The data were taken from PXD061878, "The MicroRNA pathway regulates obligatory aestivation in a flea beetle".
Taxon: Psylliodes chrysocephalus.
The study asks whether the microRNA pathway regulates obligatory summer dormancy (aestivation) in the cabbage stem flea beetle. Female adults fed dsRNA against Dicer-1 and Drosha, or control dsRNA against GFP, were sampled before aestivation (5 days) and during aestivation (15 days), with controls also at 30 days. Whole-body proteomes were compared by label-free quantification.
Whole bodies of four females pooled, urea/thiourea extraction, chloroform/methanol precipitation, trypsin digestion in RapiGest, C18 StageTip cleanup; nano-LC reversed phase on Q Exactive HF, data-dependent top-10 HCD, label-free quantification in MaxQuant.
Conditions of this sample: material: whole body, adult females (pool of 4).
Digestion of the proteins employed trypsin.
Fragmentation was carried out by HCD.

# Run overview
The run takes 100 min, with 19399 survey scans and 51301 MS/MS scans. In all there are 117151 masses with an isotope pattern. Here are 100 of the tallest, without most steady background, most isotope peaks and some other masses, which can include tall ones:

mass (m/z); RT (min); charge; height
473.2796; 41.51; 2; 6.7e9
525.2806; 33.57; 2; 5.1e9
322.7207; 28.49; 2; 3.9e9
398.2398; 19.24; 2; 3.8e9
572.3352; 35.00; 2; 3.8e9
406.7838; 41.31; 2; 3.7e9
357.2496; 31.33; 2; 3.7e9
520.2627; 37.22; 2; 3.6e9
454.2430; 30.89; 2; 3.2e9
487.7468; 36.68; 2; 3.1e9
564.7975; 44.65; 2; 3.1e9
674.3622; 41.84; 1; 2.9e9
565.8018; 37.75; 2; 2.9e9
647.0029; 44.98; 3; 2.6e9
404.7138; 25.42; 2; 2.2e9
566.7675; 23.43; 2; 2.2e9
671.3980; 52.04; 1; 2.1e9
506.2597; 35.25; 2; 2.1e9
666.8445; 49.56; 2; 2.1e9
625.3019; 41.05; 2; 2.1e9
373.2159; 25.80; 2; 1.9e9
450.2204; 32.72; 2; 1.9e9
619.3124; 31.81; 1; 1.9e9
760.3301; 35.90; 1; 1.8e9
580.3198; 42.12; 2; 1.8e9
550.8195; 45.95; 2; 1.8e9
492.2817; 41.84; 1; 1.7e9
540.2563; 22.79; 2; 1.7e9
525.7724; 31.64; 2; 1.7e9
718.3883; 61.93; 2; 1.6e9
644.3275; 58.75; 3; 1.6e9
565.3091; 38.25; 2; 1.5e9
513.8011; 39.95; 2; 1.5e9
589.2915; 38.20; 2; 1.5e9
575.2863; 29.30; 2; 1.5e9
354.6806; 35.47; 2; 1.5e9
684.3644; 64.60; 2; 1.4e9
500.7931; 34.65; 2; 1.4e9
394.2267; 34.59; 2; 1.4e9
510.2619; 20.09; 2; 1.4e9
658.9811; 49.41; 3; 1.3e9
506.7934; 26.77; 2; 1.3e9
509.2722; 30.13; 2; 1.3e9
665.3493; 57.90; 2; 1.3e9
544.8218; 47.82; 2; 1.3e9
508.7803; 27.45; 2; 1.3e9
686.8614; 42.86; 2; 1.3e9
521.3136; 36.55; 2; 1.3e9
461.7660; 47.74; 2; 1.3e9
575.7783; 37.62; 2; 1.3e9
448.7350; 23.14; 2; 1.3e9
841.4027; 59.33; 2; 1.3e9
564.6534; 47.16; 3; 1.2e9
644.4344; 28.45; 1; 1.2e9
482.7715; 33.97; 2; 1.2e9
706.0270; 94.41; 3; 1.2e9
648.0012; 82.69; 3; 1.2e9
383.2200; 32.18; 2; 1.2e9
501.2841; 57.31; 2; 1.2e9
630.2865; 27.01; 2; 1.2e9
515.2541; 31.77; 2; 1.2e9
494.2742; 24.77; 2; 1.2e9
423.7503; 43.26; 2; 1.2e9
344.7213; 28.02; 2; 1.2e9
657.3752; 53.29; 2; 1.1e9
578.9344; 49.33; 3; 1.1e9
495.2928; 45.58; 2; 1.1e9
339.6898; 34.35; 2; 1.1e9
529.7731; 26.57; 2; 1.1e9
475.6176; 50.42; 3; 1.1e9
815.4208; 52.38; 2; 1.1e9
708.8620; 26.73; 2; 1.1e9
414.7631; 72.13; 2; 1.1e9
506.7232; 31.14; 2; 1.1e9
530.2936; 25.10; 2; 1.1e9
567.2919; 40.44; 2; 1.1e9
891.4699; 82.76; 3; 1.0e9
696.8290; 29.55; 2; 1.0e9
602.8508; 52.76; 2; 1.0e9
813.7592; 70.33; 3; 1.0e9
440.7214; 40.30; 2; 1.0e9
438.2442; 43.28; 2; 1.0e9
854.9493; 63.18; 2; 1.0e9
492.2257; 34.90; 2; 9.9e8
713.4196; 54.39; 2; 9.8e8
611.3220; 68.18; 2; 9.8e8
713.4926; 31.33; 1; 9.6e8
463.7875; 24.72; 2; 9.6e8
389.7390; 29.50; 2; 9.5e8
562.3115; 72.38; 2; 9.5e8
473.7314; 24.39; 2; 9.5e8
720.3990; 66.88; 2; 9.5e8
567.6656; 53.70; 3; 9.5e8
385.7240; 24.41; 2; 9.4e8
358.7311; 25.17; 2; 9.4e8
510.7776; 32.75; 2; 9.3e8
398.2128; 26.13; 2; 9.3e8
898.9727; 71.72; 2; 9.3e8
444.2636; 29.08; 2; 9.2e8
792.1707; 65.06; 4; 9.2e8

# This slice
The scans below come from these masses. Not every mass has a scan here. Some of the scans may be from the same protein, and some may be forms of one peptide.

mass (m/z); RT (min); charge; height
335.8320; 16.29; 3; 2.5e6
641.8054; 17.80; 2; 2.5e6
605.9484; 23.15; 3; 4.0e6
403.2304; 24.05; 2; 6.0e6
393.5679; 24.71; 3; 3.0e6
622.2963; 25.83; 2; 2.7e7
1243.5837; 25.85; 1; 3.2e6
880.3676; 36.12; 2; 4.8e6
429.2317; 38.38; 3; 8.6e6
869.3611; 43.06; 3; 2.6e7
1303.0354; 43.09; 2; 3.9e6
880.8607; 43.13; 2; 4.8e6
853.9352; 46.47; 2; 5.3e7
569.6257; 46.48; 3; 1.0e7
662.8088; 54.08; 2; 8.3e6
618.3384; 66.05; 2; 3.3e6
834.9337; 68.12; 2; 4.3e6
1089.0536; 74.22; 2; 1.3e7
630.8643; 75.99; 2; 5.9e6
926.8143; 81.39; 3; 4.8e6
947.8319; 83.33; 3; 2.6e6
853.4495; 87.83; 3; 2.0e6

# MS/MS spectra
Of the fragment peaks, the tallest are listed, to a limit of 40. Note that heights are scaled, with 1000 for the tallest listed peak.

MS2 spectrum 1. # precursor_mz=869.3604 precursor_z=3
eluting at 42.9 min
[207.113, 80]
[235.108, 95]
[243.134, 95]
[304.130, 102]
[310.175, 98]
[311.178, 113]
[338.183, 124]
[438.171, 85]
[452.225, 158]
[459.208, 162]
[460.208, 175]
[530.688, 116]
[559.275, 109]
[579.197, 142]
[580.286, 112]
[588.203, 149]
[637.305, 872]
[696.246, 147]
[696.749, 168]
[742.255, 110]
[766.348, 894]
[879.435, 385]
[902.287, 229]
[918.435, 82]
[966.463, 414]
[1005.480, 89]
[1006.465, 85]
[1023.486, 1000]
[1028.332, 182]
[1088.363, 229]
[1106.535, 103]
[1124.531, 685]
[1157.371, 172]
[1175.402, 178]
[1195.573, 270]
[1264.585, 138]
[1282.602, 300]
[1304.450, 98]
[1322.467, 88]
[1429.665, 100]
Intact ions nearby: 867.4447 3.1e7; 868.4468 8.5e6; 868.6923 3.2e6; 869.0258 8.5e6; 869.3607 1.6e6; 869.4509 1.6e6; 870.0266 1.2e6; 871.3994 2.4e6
Explained peaks: int. SF-CO = 207.11; int. SF = 235.11; int. LE = 243.13; y2 = 338.18; b4 = 438.17; y3 = 452.23; b10-H2O++ = 579.20; y4 = 580.29; b10++ = 588.20; y5 = 637.31; b12-H2O++ = 696.25; b12-H2O++ M+1 = 696.75; b7 = 742.26; y6 = 766.35; y7 = 879.44; b8 = 902.29; y8 = 966.46; y9-H2O = 1005.48; y9-NH3 = 1006.47; y9 = 1023.49; b9 = 1088.36; y10 = 1124.53; b10 = 1175.40; y11 = 1195.57; y12-H2O = 1264.59; y12 = 1282.60; b11-H2O = 1304.45; b11 = 1322.47; y13 = 1429.67
Putative peptide: DQGHC[Carbamidomethyl]GSC[Carbamidomethyl]WSFSATGSLEGQNYR via the M+2 peak
P(correct): 0.99
Source protein: Cathepsin L (PSYICH_LOCUS10168, A0A9P0D0D5)

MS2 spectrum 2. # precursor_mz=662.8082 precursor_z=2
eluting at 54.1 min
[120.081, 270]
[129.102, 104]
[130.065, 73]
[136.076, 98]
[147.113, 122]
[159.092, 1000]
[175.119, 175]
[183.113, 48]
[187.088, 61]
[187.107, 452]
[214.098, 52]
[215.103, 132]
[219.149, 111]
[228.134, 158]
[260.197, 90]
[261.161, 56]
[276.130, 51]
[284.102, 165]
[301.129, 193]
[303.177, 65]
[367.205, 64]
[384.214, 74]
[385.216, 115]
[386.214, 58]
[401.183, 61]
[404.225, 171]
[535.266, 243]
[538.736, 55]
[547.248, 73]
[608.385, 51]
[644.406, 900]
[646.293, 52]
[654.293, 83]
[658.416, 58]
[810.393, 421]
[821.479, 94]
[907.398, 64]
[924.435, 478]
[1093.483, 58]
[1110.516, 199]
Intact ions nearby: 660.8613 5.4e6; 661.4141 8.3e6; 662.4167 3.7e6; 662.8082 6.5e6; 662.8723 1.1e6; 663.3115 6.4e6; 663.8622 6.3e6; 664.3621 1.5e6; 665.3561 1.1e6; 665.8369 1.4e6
Explained peaks: imm F = 120.08; imm W = 159.09; y1 = 175.12; a2 = 187.11; b2 = 215.10; int. WN = 301.13; y2 = 303.18; y3-H2O = 386.21; b3 = 401.18; y3 = 404.23; y4 = 535.27; y8-NH3++ = 547.25; y5-NH3 = 646.29; precursor-NH3++ = 654.29; y6 = 810.39; y7 = 924.44; y8-NH3 = 1093.48; y8 = 1110.52
Putative peptide: DVWNFQMTQR
P(correct): 0.99
Source protein: Beta-ureidopropionase (PSYICH_LOCUS9571, A0A9P0GEC2)

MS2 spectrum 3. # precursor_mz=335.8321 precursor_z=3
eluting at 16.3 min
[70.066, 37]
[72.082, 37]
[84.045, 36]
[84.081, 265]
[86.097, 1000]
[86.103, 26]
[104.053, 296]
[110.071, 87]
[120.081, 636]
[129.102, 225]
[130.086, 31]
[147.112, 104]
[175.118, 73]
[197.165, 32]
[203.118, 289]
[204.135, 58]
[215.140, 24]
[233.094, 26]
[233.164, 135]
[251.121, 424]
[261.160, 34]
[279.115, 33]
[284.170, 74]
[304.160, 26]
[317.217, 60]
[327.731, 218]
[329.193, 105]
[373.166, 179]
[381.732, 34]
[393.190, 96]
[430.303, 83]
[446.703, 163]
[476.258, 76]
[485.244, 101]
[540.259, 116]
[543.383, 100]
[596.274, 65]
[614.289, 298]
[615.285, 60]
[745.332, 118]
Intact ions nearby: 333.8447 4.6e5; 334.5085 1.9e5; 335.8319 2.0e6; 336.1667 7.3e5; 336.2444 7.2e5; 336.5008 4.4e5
Explained peaks: imm E-H2O = 84.05; imm K-NH3 = 84.08; imm L/I = 86.10; imm M = 104.05; imm H = 110.07; imm F = 120.08; y1-H2O = 129.10; y1-NH3 = 130.09; y1 = 147.11; a2 = 233.16; int. FM-CO = 251.12; b2 = 261.16; int. FM = 279.12; y2 = 284.17; y6++ = 373.17; y7++ = 446.70; y4 = 485.24; y5-H2O = 596.27; y5 = 614.29; y6 = 745.33
Putative peptide: IFMENSHK
P(correct): 0.99
Source protein: Cathepsin L (PSYICH_LOCUS10168, A0A9P0D0D5)

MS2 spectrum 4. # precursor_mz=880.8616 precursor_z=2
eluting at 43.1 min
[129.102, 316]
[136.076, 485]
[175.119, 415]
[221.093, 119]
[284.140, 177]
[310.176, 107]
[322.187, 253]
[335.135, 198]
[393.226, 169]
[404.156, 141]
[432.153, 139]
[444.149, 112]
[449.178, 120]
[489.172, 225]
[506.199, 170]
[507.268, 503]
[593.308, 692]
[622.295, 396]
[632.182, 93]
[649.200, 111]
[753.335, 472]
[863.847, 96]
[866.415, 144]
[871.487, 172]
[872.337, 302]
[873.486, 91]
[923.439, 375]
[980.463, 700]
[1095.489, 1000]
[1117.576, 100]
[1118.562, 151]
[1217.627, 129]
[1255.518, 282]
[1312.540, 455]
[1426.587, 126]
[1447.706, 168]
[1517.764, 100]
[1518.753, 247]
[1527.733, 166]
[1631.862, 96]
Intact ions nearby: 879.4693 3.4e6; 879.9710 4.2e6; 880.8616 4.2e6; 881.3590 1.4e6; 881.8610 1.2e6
Explained peaks: imm Y = 136.08; y1 = 175.12; b2 = 221.09; y2 = 322.19; b3 = 335.14; y3 = 393.23; b4-NH3 = 432.15; b4 = 449.18; b5-NH3 = 489.17; b5 = 506.20; y4 = 507.27; y5 = 622.30; b6-NH3 = 649.20; y6 = 753.34; y7 = 866.42; y8 = 923.44; y9 = 980.46; y10 = 1095.49; y11 = 1255.52; y12 = 1312.54; y13 = 1426.59
Putative peptide: YGNNGC[Carbamidomethyl]N[Deamidated]GGLMDNAFR
P(correct): 0.99
Source protein: Cathepsin L (PSYICH_LOCUS10168, A0A9P0D0D5)

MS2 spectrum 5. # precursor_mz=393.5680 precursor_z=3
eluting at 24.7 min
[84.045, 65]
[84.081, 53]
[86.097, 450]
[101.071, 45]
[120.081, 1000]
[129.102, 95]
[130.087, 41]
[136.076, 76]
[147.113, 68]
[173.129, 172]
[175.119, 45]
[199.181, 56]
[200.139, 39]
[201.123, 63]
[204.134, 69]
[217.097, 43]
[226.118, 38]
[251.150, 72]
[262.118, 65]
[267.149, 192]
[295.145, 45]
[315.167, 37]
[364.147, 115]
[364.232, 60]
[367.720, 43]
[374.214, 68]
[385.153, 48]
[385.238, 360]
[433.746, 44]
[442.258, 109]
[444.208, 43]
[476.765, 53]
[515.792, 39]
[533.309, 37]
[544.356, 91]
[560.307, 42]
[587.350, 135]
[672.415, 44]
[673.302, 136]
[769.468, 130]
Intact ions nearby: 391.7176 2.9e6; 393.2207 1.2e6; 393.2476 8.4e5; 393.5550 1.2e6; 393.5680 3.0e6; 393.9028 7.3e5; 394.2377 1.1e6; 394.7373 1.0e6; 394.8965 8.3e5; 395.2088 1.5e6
Explained peaks: imm E-H2O = 84.05; imm K-NH3 = 84.08; imm L/I = 86.10; imm Q = 101.07; y1-H2O = 129.10; y1-NH3 = 130.09; y1 = 147.11; a2 = 199.18; y2 = 204.13; y3-H2O = 315.17; b3 = 364.23; y4-NH3 = 444.21; y8++ = 476.77; y9++ = 533.31
Putative peptide: IIHIQIQEGK
P(correct): 0.99
Source protein: Uncharacterized protein (PSYICH_LOCUS8736, A0A9P0GG16)

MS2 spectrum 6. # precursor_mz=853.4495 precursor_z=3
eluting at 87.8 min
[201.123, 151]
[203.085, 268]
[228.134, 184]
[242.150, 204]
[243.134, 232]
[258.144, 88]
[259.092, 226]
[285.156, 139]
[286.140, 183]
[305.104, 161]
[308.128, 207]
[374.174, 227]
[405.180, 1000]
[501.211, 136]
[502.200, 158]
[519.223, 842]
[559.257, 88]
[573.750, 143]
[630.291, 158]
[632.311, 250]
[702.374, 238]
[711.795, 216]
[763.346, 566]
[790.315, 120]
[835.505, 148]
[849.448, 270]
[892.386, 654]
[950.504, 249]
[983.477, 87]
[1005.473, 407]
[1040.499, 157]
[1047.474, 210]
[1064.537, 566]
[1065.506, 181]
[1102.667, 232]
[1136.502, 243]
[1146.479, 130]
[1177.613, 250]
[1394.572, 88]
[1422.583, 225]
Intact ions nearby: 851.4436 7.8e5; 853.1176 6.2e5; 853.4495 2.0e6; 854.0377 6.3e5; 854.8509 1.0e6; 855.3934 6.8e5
Explained peaks: a3 = 258.14; int. GVQ = 285.16; b3 = 286.14; y6 = 702.37; y7 = 849.45; y8 = 950.50; b9 = 983.48; b10 = 1040.50; y9 = 1064.54; y10 = 1177.61
Putative peptide: N[Deamidated]GIVNNEQLGVQILNTFANEQLK via the M+1 peak
P(correct): 0.55
Runners-up: NGIVN[Deamidated]NEQLGVQILNTFANEQLK via the M+1 peak (confidence 0.15); NGIVNN[Deamidated]EQLGVQILNTFANEQLK via the M+1 peak (confidence 0.15)
Source protein: Acyl-CoA dehydrogenase family member 9, mitochondrial (PSYICH_LOCUS7643, A0A9P0CQ03)

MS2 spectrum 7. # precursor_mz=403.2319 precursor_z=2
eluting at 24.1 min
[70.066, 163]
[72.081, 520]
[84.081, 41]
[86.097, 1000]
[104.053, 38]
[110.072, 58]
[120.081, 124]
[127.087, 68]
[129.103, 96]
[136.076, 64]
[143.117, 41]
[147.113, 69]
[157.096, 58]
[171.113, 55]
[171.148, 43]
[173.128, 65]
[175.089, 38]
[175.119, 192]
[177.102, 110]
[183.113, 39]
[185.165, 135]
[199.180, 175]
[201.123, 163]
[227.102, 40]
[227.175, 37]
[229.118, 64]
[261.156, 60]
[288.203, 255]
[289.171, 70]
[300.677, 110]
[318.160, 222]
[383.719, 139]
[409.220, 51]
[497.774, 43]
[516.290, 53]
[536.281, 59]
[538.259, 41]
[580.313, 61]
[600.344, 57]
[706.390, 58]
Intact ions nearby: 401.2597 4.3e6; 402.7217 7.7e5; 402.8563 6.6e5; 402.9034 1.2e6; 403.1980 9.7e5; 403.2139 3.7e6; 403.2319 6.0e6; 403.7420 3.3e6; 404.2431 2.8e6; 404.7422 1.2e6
Explained peaks: imm V = 72.08; imm K-NH3 = 84.08; imm L/I = 86.10; imm F = 120.08; a2 = 129.10; int. GL-CO = 143.12; y1 = 147.11; b2 = 157.10; int. GL = 171.11; y2 = 261.16; y4 = 536.28; y6 = 706.39
Putative peptide: VGLFQNK
P(correct): 0.95
Source protein: Beta-ureidopropionase (PSYICH_LOCUS9571, A0A9P0GEC2)

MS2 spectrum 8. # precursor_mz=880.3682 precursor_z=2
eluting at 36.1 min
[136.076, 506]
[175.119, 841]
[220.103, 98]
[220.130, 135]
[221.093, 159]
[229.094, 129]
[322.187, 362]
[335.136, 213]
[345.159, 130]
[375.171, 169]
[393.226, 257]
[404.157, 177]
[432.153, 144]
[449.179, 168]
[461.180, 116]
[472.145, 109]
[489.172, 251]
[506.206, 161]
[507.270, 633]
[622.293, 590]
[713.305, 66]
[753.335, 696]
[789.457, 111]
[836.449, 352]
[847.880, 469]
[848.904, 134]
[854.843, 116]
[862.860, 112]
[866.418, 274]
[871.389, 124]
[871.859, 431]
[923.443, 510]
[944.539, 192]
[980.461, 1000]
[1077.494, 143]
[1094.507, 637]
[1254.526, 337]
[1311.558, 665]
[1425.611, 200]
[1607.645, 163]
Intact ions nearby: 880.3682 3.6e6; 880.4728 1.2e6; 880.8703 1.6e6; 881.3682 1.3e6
Against scan 4, this peptide measures about 0.99 Da lighter. Recurring here: scan 4's y2, y3, y4, y5, y6, y7, y8 and y9. Shifted by that mass: scan 4's y10 to 1094.51, y11 to 1254.53, y12 to 1311.56, y13 to 1425.61.
Explained peaks: imm Y = 136.08; y1 = 175.12; b2 = 221.09; int. NN = 229.09; y2 = 322.19; b3 = 335.14; y3 = 393.23; b4-NH3 = 432.15; b4 = 449.18; b5-NH3 = 489.17; b5 = 506.21; y4 = 507.27; y5 = 622.29; y13++ = 713.31; y6 = 753.34; y7 = 866.42; precursor-NH3++ = 871.86; y8 = 923.44; y9 = 980.46; y10-NH3 = 1077.49; y10 = 1094.51; y11 = 1254.53; y12 = 1311.56; y13 = 1425.61
Putative peptide: YGNNGC[Carbamidomethyl]NGGLMDNAFR
P(correct): 0.99
Source protein: Cathepsin L (PSYICH_LOCUS10168, A0A9P0D0D5)

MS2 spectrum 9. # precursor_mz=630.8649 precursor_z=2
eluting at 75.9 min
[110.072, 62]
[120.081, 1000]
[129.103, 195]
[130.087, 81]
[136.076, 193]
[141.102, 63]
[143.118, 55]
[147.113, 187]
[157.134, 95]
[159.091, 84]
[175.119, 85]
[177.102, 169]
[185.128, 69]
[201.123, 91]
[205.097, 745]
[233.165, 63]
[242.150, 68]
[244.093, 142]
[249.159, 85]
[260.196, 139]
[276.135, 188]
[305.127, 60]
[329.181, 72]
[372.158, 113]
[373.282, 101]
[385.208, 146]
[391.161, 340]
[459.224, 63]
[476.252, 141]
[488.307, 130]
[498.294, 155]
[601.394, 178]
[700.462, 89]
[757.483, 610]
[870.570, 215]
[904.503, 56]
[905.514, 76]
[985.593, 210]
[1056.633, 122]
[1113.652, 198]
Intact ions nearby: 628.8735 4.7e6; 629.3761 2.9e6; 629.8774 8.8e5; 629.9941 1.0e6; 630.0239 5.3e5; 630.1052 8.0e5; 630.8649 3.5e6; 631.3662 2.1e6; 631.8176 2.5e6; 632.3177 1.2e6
Explained peaks: imm F = 120.08; y1-H2O = 129.10; y1-NH3 = 130.09; y1 = 147.11; a2 = 177.10; b2 = 205.10; int. GAD = 244.09; y2 = 260.20; b3 = 276.14; y3 = 373.28; int. DLGV = 385.21; b4 = 391.16; y4 = 488.31; y5 = 601.39; y6 = 700.46; y7 = 757.48; y8 = 870.57; y9 = 985.59; y10 = 1056.63; y11 = 1113.65
Putative peptide: FGADLGVLDIIK
P(correct): 0.99
Source protein: Uncharacterized protein (PSYICH_LOCUS8736, A0A9P0GG16)

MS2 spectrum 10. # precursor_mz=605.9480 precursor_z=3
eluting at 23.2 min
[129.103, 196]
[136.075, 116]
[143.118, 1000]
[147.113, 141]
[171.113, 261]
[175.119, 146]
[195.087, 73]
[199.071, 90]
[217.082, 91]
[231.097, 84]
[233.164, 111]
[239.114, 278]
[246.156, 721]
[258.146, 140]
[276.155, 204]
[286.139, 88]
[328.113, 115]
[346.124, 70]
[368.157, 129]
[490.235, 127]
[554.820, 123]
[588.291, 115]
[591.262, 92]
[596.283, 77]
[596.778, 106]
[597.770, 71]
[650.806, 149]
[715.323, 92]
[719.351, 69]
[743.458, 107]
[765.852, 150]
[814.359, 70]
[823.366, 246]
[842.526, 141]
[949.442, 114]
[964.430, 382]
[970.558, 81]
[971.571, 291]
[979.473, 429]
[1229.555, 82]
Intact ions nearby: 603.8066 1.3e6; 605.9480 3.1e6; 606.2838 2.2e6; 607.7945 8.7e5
Explained peaks: y1-H2O = 129.10; imm Y = 136.08; a2 = 143.12; y1 = 147.11; b2 = 171.11; int. DT-H2O = 199.07; int. DT = 217.08; int. TE = 231.10; a3 = 258.15; y2 = 276.16; b3 = 286.14; int. DTE-H2O = 328.11; int. DTE = 346.12; y8++ = 490.24; y5 = 591.26; y11++ = 650.81; y12++ = 715.32; y6 = 719.35; y13++ = 765.85; y14-H2O++ = 814.36; y14++ = 823.37; y8 = 979.47
Putative peptide: GIDTEASYPYKAEDEK
P(correct): 0.99
Source protein: Cathepsin L (PSYICH_LOCUS10168, A0A9P0D0D5)

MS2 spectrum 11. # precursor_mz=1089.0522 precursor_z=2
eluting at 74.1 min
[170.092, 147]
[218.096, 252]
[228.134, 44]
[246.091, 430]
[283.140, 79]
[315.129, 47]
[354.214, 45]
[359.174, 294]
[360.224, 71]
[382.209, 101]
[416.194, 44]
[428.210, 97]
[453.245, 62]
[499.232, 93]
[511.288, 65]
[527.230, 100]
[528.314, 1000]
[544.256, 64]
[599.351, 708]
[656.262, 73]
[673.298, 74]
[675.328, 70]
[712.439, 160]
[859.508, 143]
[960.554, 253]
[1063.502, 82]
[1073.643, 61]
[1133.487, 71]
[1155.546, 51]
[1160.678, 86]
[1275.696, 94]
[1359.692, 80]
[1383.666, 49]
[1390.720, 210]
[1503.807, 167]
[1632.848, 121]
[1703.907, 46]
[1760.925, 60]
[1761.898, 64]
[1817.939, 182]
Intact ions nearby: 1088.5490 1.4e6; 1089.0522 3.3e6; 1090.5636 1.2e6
Explained peaks: a2 = 218.10; int. LGG = 228.13; b2 = 246.09; int. PAN = 283.14; int. GGAE = 315.13; b3 = 359.17; y3 = 360.22; int. PANV = 382.21; b4 = 416.19; y5-NH3 = 511.29; b6-NH3 = 527.23; y5 = 528.31; b6 = 544.26; y6 = 599.35; b7 = 673.30; y7 = 712.44; y8 = 859.51; y9 = 960.55; y10 = 1073.64; y11 = 1160.68; y12 = 1275.70; y13 = 1390.72; y14 = 1503.81; y15 = 1632.85; y17 = 1760.93; y18 = 1817.94
Putative peptide: NMLGGAELDDSITFIAPANVK via the M+1 peak
P(correct): 0.99
Source protein: Cathepsin L (PSYICH_LOCUS10168, A0A9P0D0D5)

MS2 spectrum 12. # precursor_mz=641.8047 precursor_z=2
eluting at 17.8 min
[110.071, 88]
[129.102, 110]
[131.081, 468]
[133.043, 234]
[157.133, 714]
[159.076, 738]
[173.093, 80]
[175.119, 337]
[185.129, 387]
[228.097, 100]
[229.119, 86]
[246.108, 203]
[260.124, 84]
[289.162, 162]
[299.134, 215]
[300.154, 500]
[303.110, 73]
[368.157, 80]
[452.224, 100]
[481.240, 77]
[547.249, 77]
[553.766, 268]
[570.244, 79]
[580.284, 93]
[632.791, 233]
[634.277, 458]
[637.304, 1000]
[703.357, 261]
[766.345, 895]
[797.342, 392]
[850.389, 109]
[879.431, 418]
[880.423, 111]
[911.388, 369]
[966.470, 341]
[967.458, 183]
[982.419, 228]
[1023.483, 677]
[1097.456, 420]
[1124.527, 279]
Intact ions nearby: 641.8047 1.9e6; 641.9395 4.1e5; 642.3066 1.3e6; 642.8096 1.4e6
Explained peaks: a2 = 131.08; b2 = 159.08; int. AT = 173.09; y1 = 175.12; int. TGS-H2O = 228.10; int. TGS = 246.11; b3 = 260.12; b4-H2O = 299.13; int. LEG = 300.15; y3 = 452.22; y10-H2O++ = 553.77; y4 = 580.28; y5 = 637.30; y6 = 766.35; y7 = 879.43; y8 = 966.47; y9 = 1023.48; y10 = 1124.53
Putative peptide: SATGSLEGQNYR
P(correct): 0.99
Source protein: Cathepsin L (PSYICH_LOCUS10168, A0A9P0D0D5)

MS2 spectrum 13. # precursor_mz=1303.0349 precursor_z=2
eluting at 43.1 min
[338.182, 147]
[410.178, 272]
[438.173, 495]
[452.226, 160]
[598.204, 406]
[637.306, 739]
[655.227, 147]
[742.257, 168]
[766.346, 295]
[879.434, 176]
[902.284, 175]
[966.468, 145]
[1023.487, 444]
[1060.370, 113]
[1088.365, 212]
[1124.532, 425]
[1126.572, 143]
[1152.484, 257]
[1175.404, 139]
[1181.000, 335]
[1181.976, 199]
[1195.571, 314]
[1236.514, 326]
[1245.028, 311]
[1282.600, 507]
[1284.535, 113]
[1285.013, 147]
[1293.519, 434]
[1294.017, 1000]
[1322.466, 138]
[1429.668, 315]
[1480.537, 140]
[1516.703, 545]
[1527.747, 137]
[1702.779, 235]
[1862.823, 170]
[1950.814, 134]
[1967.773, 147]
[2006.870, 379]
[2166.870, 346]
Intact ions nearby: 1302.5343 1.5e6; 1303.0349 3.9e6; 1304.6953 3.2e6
Explained peaks: y2 = 338.18; a4 = 410.18; b4 = 438.17; y3 = 452.23; b5 = 598.20; y5 = 637.31; b6 = 655.23; b7 = 742.26; y6 = 766.35; y7 = 879.43; b8 = 902.28; y8 = 966.47; y9 = 1023.49; a9 = 1060.37; b9 = 1088.37; y10 = 1124.53; y20++ = 1152.48; b10 = 1175.40; y21++ = 1181.00; y11 = 1195.57; y22-NH3++ = 1236.51; y22++ = 1245.03; y12 = 1282.60; precursor-H2O++ = 1293.52; precursor-NH3++ = 1294.02; b11 = 1322.47; y13 = 1429.67; b13 = 1480.54; y14 = 1516.70; y15 = 1702.78; y16 = 1862.82; b18 = 1967.77; y18 = 2006.87
Putative peptide: DQGHC[Carbamidomethyl]GSC[Carbamidomethyl]WSFSATGSLEGQNYR via the M+1 peak
P(correct): 0.99
Source protein: Cathepsin L (PSYICH_LOCUS10168, A0A9P0D0D5)

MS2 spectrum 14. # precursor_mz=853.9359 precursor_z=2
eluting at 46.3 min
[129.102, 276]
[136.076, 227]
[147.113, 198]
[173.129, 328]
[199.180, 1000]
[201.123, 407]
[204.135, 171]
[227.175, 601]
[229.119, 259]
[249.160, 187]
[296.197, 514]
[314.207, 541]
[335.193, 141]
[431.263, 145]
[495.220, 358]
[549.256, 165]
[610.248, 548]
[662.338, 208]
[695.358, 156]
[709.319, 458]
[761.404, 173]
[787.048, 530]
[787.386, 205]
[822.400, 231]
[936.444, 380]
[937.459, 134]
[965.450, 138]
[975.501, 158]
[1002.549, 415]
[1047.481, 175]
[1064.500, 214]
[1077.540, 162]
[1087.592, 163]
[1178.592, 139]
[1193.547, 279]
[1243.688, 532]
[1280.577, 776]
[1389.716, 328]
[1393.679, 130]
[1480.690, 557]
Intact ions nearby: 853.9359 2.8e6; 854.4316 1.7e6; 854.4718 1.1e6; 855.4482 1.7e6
Explained peaks: y1-H2O = 129.10; y1 = 147.11; int. IS-CO = 173.13; a2 = 199.18; int. IS = 201.12; b2 = 227.18; b3-H2O = 296.20; b3 = 314.21; y3 = 335.19; y4 = 495.22; y5 = 610.25; y6 = 709.32; y7 = 822.40; y8 = 936.44; y9-NH3 = 1047.48; y9 = 1064.50; y10 = 1193.55; y11 = 1280.58; y13 = 1480.69
Putative peptide: LISLSEQNLVDC[Carbamidomethyl]STK
P(correct): 0.99
Source protein: Cathepsin L (PSYICH_LOCUS10168, A0A9P0D0D5)

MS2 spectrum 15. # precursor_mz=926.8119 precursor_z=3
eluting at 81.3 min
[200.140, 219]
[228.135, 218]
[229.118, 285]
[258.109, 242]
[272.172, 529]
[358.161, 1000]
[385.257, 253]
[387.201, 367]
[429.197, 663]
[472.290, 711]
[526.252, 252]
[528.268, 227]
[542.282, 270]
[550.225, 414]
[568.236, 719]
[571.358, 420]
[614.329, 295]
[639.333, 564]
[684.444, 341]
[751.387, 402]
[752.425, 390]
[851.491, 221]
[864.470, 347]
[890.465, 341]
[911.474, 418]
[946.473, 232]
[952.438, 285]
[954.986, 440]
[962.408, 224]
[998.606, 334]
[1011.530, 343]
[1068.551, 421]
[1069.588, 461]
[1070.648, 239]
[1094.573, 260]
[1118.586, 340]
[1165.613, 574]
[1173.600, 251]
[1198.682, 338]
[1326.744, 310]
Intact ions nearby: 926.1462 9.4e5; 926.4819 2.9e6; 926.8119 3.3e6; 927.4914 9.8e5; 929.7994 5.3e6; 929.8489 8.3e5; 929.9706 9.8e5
Explained peaks: b2 = 229.12; int. EGA = 258.11; b3 = 358.16; y3 = 387.20; int. DELA = 429.20; b5 = 542.28; y5 = 614.33; y6 = 751.39; y7 = 864.47; y17++ = 890.47; y18-NH3++ = 946.47; y18++ = 954.99; y19++ = 1011.53; y9 = 1094.57; y21++ = 1118.59; y10 = 1165.61
Putative peptide: IDELAVN[Deamidated]IEGAGTNTIAMVLHNLPDR via the M+1 peak
P(correct): 0.50
Runners-up: IDELAVNIEGAGTNTIAMVLHNLPDR via the M+2 peak (confidence 0.40)
The extra dalton could be deamidation or an isotope peak.
Source protein: Uncharacterized protein (PSYICH_LOCUS8736, A0A9P0GG16)

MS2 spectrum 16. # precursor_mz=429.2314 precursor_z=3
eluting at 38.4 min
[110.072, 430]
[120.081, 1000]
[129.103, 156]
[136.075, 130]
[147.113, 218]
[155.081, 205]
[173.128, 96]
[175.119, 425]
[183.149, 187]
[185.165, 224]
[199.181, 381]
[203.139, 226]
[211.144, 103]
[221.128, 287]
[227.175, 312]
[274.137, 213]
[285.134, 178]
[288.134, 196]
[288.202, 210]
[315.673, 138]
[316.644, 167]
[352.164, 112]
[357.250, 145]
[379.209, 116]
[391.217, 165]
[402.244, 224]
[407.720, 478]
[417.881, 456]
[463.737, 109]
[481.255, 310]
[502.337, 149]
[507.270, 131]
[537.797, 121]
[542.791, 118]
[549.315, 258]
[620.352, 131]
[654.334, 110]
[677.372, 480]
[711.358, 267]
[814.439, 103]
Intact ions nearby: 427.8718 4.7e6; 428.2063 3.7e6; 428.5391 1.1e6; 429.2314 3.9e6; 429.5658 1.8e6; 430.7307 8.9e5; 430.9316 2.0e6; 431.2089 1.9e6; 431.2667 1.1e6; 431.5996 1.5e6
Explained peaks: imm H = 110.07; imm F = 120.08; y1 = 175.12; int. PL-CO = 183.15; int. PL = 211.14; int. FH = 285.13; y2 = 288.20; y10+++ = 391.22; y3 = 402.24; y7++ = 407.72; y8++ = 481.26; y9++ = 537.80; y4 = 549.32; y5 = 620.35; y6 = 677.37; y7 = 814.44
Putative peptide: NPLFHGAFNLR
P(correct): 0.99
Source protein: Acyl-CoA dehydrogenase family member 9, mitochondrial (PSYICH_LOCUS7643, A0A9P0CQ03)

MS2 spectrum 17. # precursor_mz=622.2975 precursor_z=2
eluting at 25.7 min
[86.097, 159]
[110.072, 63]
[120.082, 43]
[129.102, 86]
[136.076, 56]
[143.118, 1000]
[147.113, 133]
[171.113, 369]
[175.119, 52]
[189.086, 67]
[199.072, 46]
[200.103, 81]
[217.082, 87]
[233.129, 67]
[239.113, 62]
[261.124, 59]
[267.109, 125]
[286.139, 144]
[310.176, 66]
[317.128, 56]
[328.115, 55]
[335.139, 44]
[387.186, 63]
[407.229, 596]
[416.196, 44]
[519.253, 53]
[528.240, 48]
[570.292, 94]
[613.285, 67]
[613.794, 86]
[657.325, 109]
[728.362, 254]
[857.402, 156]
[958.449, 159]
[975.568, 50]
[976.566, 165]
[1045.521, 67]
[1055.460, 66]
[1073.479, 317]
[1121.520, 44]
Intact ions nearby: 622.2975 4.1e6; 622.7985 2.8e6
Relative to scan 10, this peptide measures about 572.24 Da lighter. The peaks in common include scan 10's b2, b3 and y1. Moved by the same mass: scan 10's y8 to 407.23 (y3 here).
Explained peaks: imm L/I = 86.10; y1-H2O = 129.10; imm Y = 136.08; a2 = 143.12; y1 = 147.11; b2 = 171.11; int. DT-CO = 189.09; int. DT-H2O = 199.07; int. DT = 217.08; int. YP-CO = 233.13; int. YP = 261.12; b3 = 286.14; y2 = 310.18; b4 = 387.19; y3 = 407.23; y9-H2O++ = 528.24; y4 = 570.29; precursor-H2O++ = 613.29; y5 = 657.33; y6 = 728.36; y7 = 857.40; y8 = 958.45; y9-H2O = 1055.46; y9 = 1073.48
Putative peptide: GIDTEASYPYK
P(correct): 0.99
Source protein: Cathepsin L (PSYICH_LOCUS10168, A0A9P0D0D5)

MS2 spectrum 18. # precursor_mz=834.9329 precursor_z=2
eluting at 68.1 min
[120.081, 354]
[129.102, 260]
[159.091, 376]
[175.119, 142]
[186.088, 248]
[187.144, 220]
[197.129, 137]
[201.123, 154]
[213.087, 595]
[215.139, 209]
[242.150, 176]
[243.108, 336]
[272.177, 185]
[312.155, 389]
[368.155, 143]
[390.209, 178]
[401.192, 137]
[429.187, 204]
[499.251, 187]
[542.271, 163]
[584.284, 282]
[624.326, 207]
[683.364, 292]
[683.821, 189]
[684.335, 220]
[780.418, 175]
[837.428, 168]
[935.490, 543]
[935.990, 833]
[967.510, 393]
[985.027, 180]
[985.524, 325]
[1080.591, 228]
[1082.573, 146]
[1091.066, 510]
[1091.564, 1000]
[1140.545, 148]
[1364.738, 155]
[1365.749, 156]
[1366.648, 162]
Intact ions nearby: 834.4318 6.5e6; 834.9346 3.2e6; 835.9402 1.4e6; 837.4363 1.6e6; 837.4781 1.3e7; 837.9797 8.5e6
Explained peaks: no ion series assigned
Putative peptide: no confident match

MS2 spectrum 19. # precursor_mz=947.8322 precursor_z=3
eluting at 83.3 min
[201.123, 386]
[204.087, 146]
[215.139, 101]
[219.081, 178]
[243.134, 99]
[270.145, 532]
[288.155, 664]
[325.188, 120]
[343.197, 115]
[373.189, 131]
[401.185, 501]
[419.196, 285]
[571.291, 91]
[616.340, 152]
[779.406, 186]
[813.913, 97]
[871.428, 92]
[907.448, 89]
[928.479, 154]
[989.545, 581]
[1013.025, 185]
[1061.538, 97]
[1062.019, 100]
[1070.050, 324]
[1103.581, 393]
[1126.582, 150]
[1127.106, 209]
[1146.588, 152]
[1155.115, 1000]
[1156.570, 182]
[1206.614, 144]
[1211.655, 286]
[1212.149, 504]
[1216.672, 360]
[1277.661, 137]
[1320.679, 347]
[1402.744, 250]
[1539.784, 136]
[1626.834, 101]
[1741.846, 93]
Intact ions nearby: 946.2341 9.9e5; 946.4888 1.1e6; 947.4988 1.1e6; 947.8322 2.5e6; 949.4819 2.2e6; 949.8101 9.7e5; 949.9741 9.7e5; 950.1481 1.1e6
Explained peaks: b2 = 201.12; int. SM = 219.08; b3-H2O = 270.15; b3 = 288.16; int. LNP = 325.19; b4-H2O = 401.19; b4 = 419.20; b6-H2O = 571.29; y5 = 616.34; y6 = 779.41; y13++ = 813.91; y14++ = 871.43; y8 = 989.55; y17++ = 1013.03; y18-NH3++ = 1061.54; y18++ = 1070.05; y9 = 1103.58; y19++ = 1126.58; y20-NH3++ = 1146.59; y20++ = 1155.12; y21++ = 1211.66; y21++ M+1 = 1212.15; y10 = 1216.67; y23++ = 1320.68; y11 = 1402.74; y12 = 1539.78; y13 = 1626.83; y14 = 1741.85
Putative peptide: SLSMIGLNGLLDSHWLNPLYQEAIR via the M+1 peak
P(correct): 0.99
Source protein: Acyl-CoA dehydrogenase family member 9, mitochondrial (PSYICH_LOCUS7643, A0A9P0CQ03)

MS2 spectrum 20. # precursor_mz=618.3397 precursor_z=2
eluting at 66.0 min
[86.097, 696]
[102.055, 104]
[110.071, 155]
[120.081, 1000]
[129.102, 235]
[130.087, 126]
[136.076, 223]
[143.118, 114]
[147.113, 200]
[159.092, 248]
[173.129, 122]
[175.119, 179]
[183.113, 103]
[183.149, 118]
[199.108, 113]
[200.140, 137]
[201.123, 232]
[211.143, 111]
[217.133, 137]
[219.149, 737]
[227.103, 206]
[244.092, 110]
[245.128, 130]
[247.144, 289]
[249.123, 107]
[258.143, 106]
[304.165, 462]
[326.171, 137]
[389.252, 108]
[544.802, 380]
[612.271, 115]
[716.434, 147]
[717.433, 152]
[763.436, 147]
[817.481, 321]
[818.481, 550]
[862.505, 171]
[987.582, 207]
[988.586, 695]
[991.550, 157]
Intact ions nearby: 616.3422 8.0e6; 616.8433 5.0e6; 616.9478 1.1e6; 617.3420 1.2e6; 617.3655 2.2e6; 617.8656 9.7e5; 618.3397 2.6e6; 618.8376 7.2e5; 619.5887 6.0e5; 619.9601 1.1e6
Explained peaks: imm L/I = 86.10; imm E = 102.06; imm F = 120.08; y1-H2O = 129.10; y1-NH3 = 130.09; y1 = 147.11; a2 = 217.13; b2 = 245.13; y2-NH3 = 258.14; int. PEV = 326.17; y9++ = 544.80; y6 = 763.44; y7 = 862.51; y8 = 991.55
Putative peptide: FPEVIDFIQK
P(correct): 0.99
Source protein: GPN-loop GTPase (PSYICH_LOCUS12470, A0A9P0CZA5)
Looks chimeric with: VFGITTLDIVR, charge 2, m/z 617.36; its peaks: y1 = 175.12; b2 = 247.14; b3 = 304.17; y6 = 716.43; y7 = 817.48; y9 = 987.58

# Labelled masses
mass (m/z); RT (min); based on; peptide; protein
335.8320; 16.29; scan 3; IFMENSHK; Cathepsin L (A0A9P0D0D5)
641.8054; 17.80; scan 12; SATGSLEGQNYR; Cathepsin L (A0A9P0D0D5)
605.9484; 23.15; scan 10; GIDTEASYPYKAEDEK; Cathepsin L (A0A9P0D0D5)
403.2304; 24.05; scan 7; VGLFQNK; Beta-ureidopropionase (A0A9P0GEC2)
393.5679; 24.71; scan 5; IIHIQIQEGK; Uncharacterized protein (A0A9P0GG16)
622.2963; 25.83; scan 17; GIDTEASYPYK; Cathepsin L (A0A9P0D0D5)
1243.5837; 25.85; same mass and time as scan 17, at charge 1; GIDTEASYPYK; Cathepsin L (A0A9P0D0D5)
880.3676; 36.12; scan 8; YGNNGC[Carbamidomethyl]NGGLMDNAFR; Cathepsin L (A0A9P0D0D5)
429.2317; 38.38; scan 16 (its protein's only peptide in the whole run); NPLFHGAFNLR; Acyl-CoA dehydrogenase family member 9, mitochondrial (A0A9P0CQ03) (rests on one peptide)
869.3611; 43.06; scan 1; DQGHC[Carbamidomethyl]GSC[Carbamidomethyl]WSFSATGSLEGQNYR via the M+2 peak; Cathepsin L (A0A9P0D0D5)
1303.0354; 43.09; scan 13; DQGHC[Carbamidomethyl]GSC[Carbamidomethyl]WSFSATGSLEGQNYR via the M+1 peak; Cathepsin L (A0A9P0D0D5)
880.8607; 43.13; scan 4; YGNNGC[Carbamidomethyl]N[Deamidated]GGLMDNAFR; Cathepsin L (A0A9P0D0D5)
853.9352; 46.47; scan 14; LISLSEQNLVDC[Carbamidomethyl]STK; Cathepsin L (A0A9P0D0D5)
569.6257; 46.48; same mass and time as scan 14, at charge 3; LISLSEQNLVDC[Carbamidomethyl]STK; Cathepsin L (A0A9P0D0D5)
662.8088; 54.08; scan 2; DVWNFQMTQR; Beta-ureidopropionase (A0A9P0GEC2)
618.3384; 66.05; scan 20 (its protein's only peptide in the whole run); FPEVIDFIQK; GPN-loop GTPase (A0A9P0CZA5) (rests on one peptide)
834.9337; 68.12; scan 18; not assigned; -
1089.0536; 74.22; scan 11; NMLGGAELDDSITFIAPANVK via the M+1 peak; Cathepsin L (A0A9P0D0D5)
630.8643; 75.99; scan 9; FGADLGVLDIIK; Uncharacterized protein (A0A9P0GG16)
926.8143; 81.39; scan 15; IDELAVN[Deamidated]IEGAGTNTIAMVLHNLPDR via the M+1 peak (uncertain); Uncharacterized protein (A0A9P0GG16)
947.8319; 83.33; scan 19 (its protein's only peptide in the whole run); SLSMIGLNGLLDSHWLNPLYQEAIR via the M+1 peak; Acyl-CoA dehydrogenase family member 9, mitochondrial (A0A9P0CQ03) (rests on one peptide)
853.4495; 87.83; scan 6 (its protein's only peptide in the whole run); N[Deamidated]GIVNNEQLGVQILNTFANEQLK via the M+1 peak (uncertain); Acyl-CoA dehydrogenase family member 9, mitochondrial (A0A9P0CQ03) (rests on one peptide)

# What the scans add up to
- Scans 1, 3, 4, 8, 10, 11, 12, 13, 14 and 17: 8 peptides of Cathepsin L (PSYICH_LOCUS10168, A0A9P0D0D5). These scans cover residues 50-57, 99-119, 137-159, 164-194 and 201-216 of its 337 residues.
- Scans 2 and 7: 2 peptides of Beta-ureidopropionase (PSYICH_LOCUS9571, A0A9P0GEC2). These scans cover residues 74-80 and 352-361 of its 386 residues.
- Scans 5, 9 and 15: 3 peptides of Uncharacterized protein (PSYICH_LOCUS8736, A0A9P0GG16). These scans cover residues 23-34, 82-107 and 447-456 of its 665 residues.
- Scans 6, 16 and 19: 3 peptides of Acyl-CoA dehydrogenase family member 9, mitochondrial (PSYICH_LOCUS7643, A0A9P0CQ03). These scans cover residues 163-185, 415-439 and 475-485 of its 639 residues.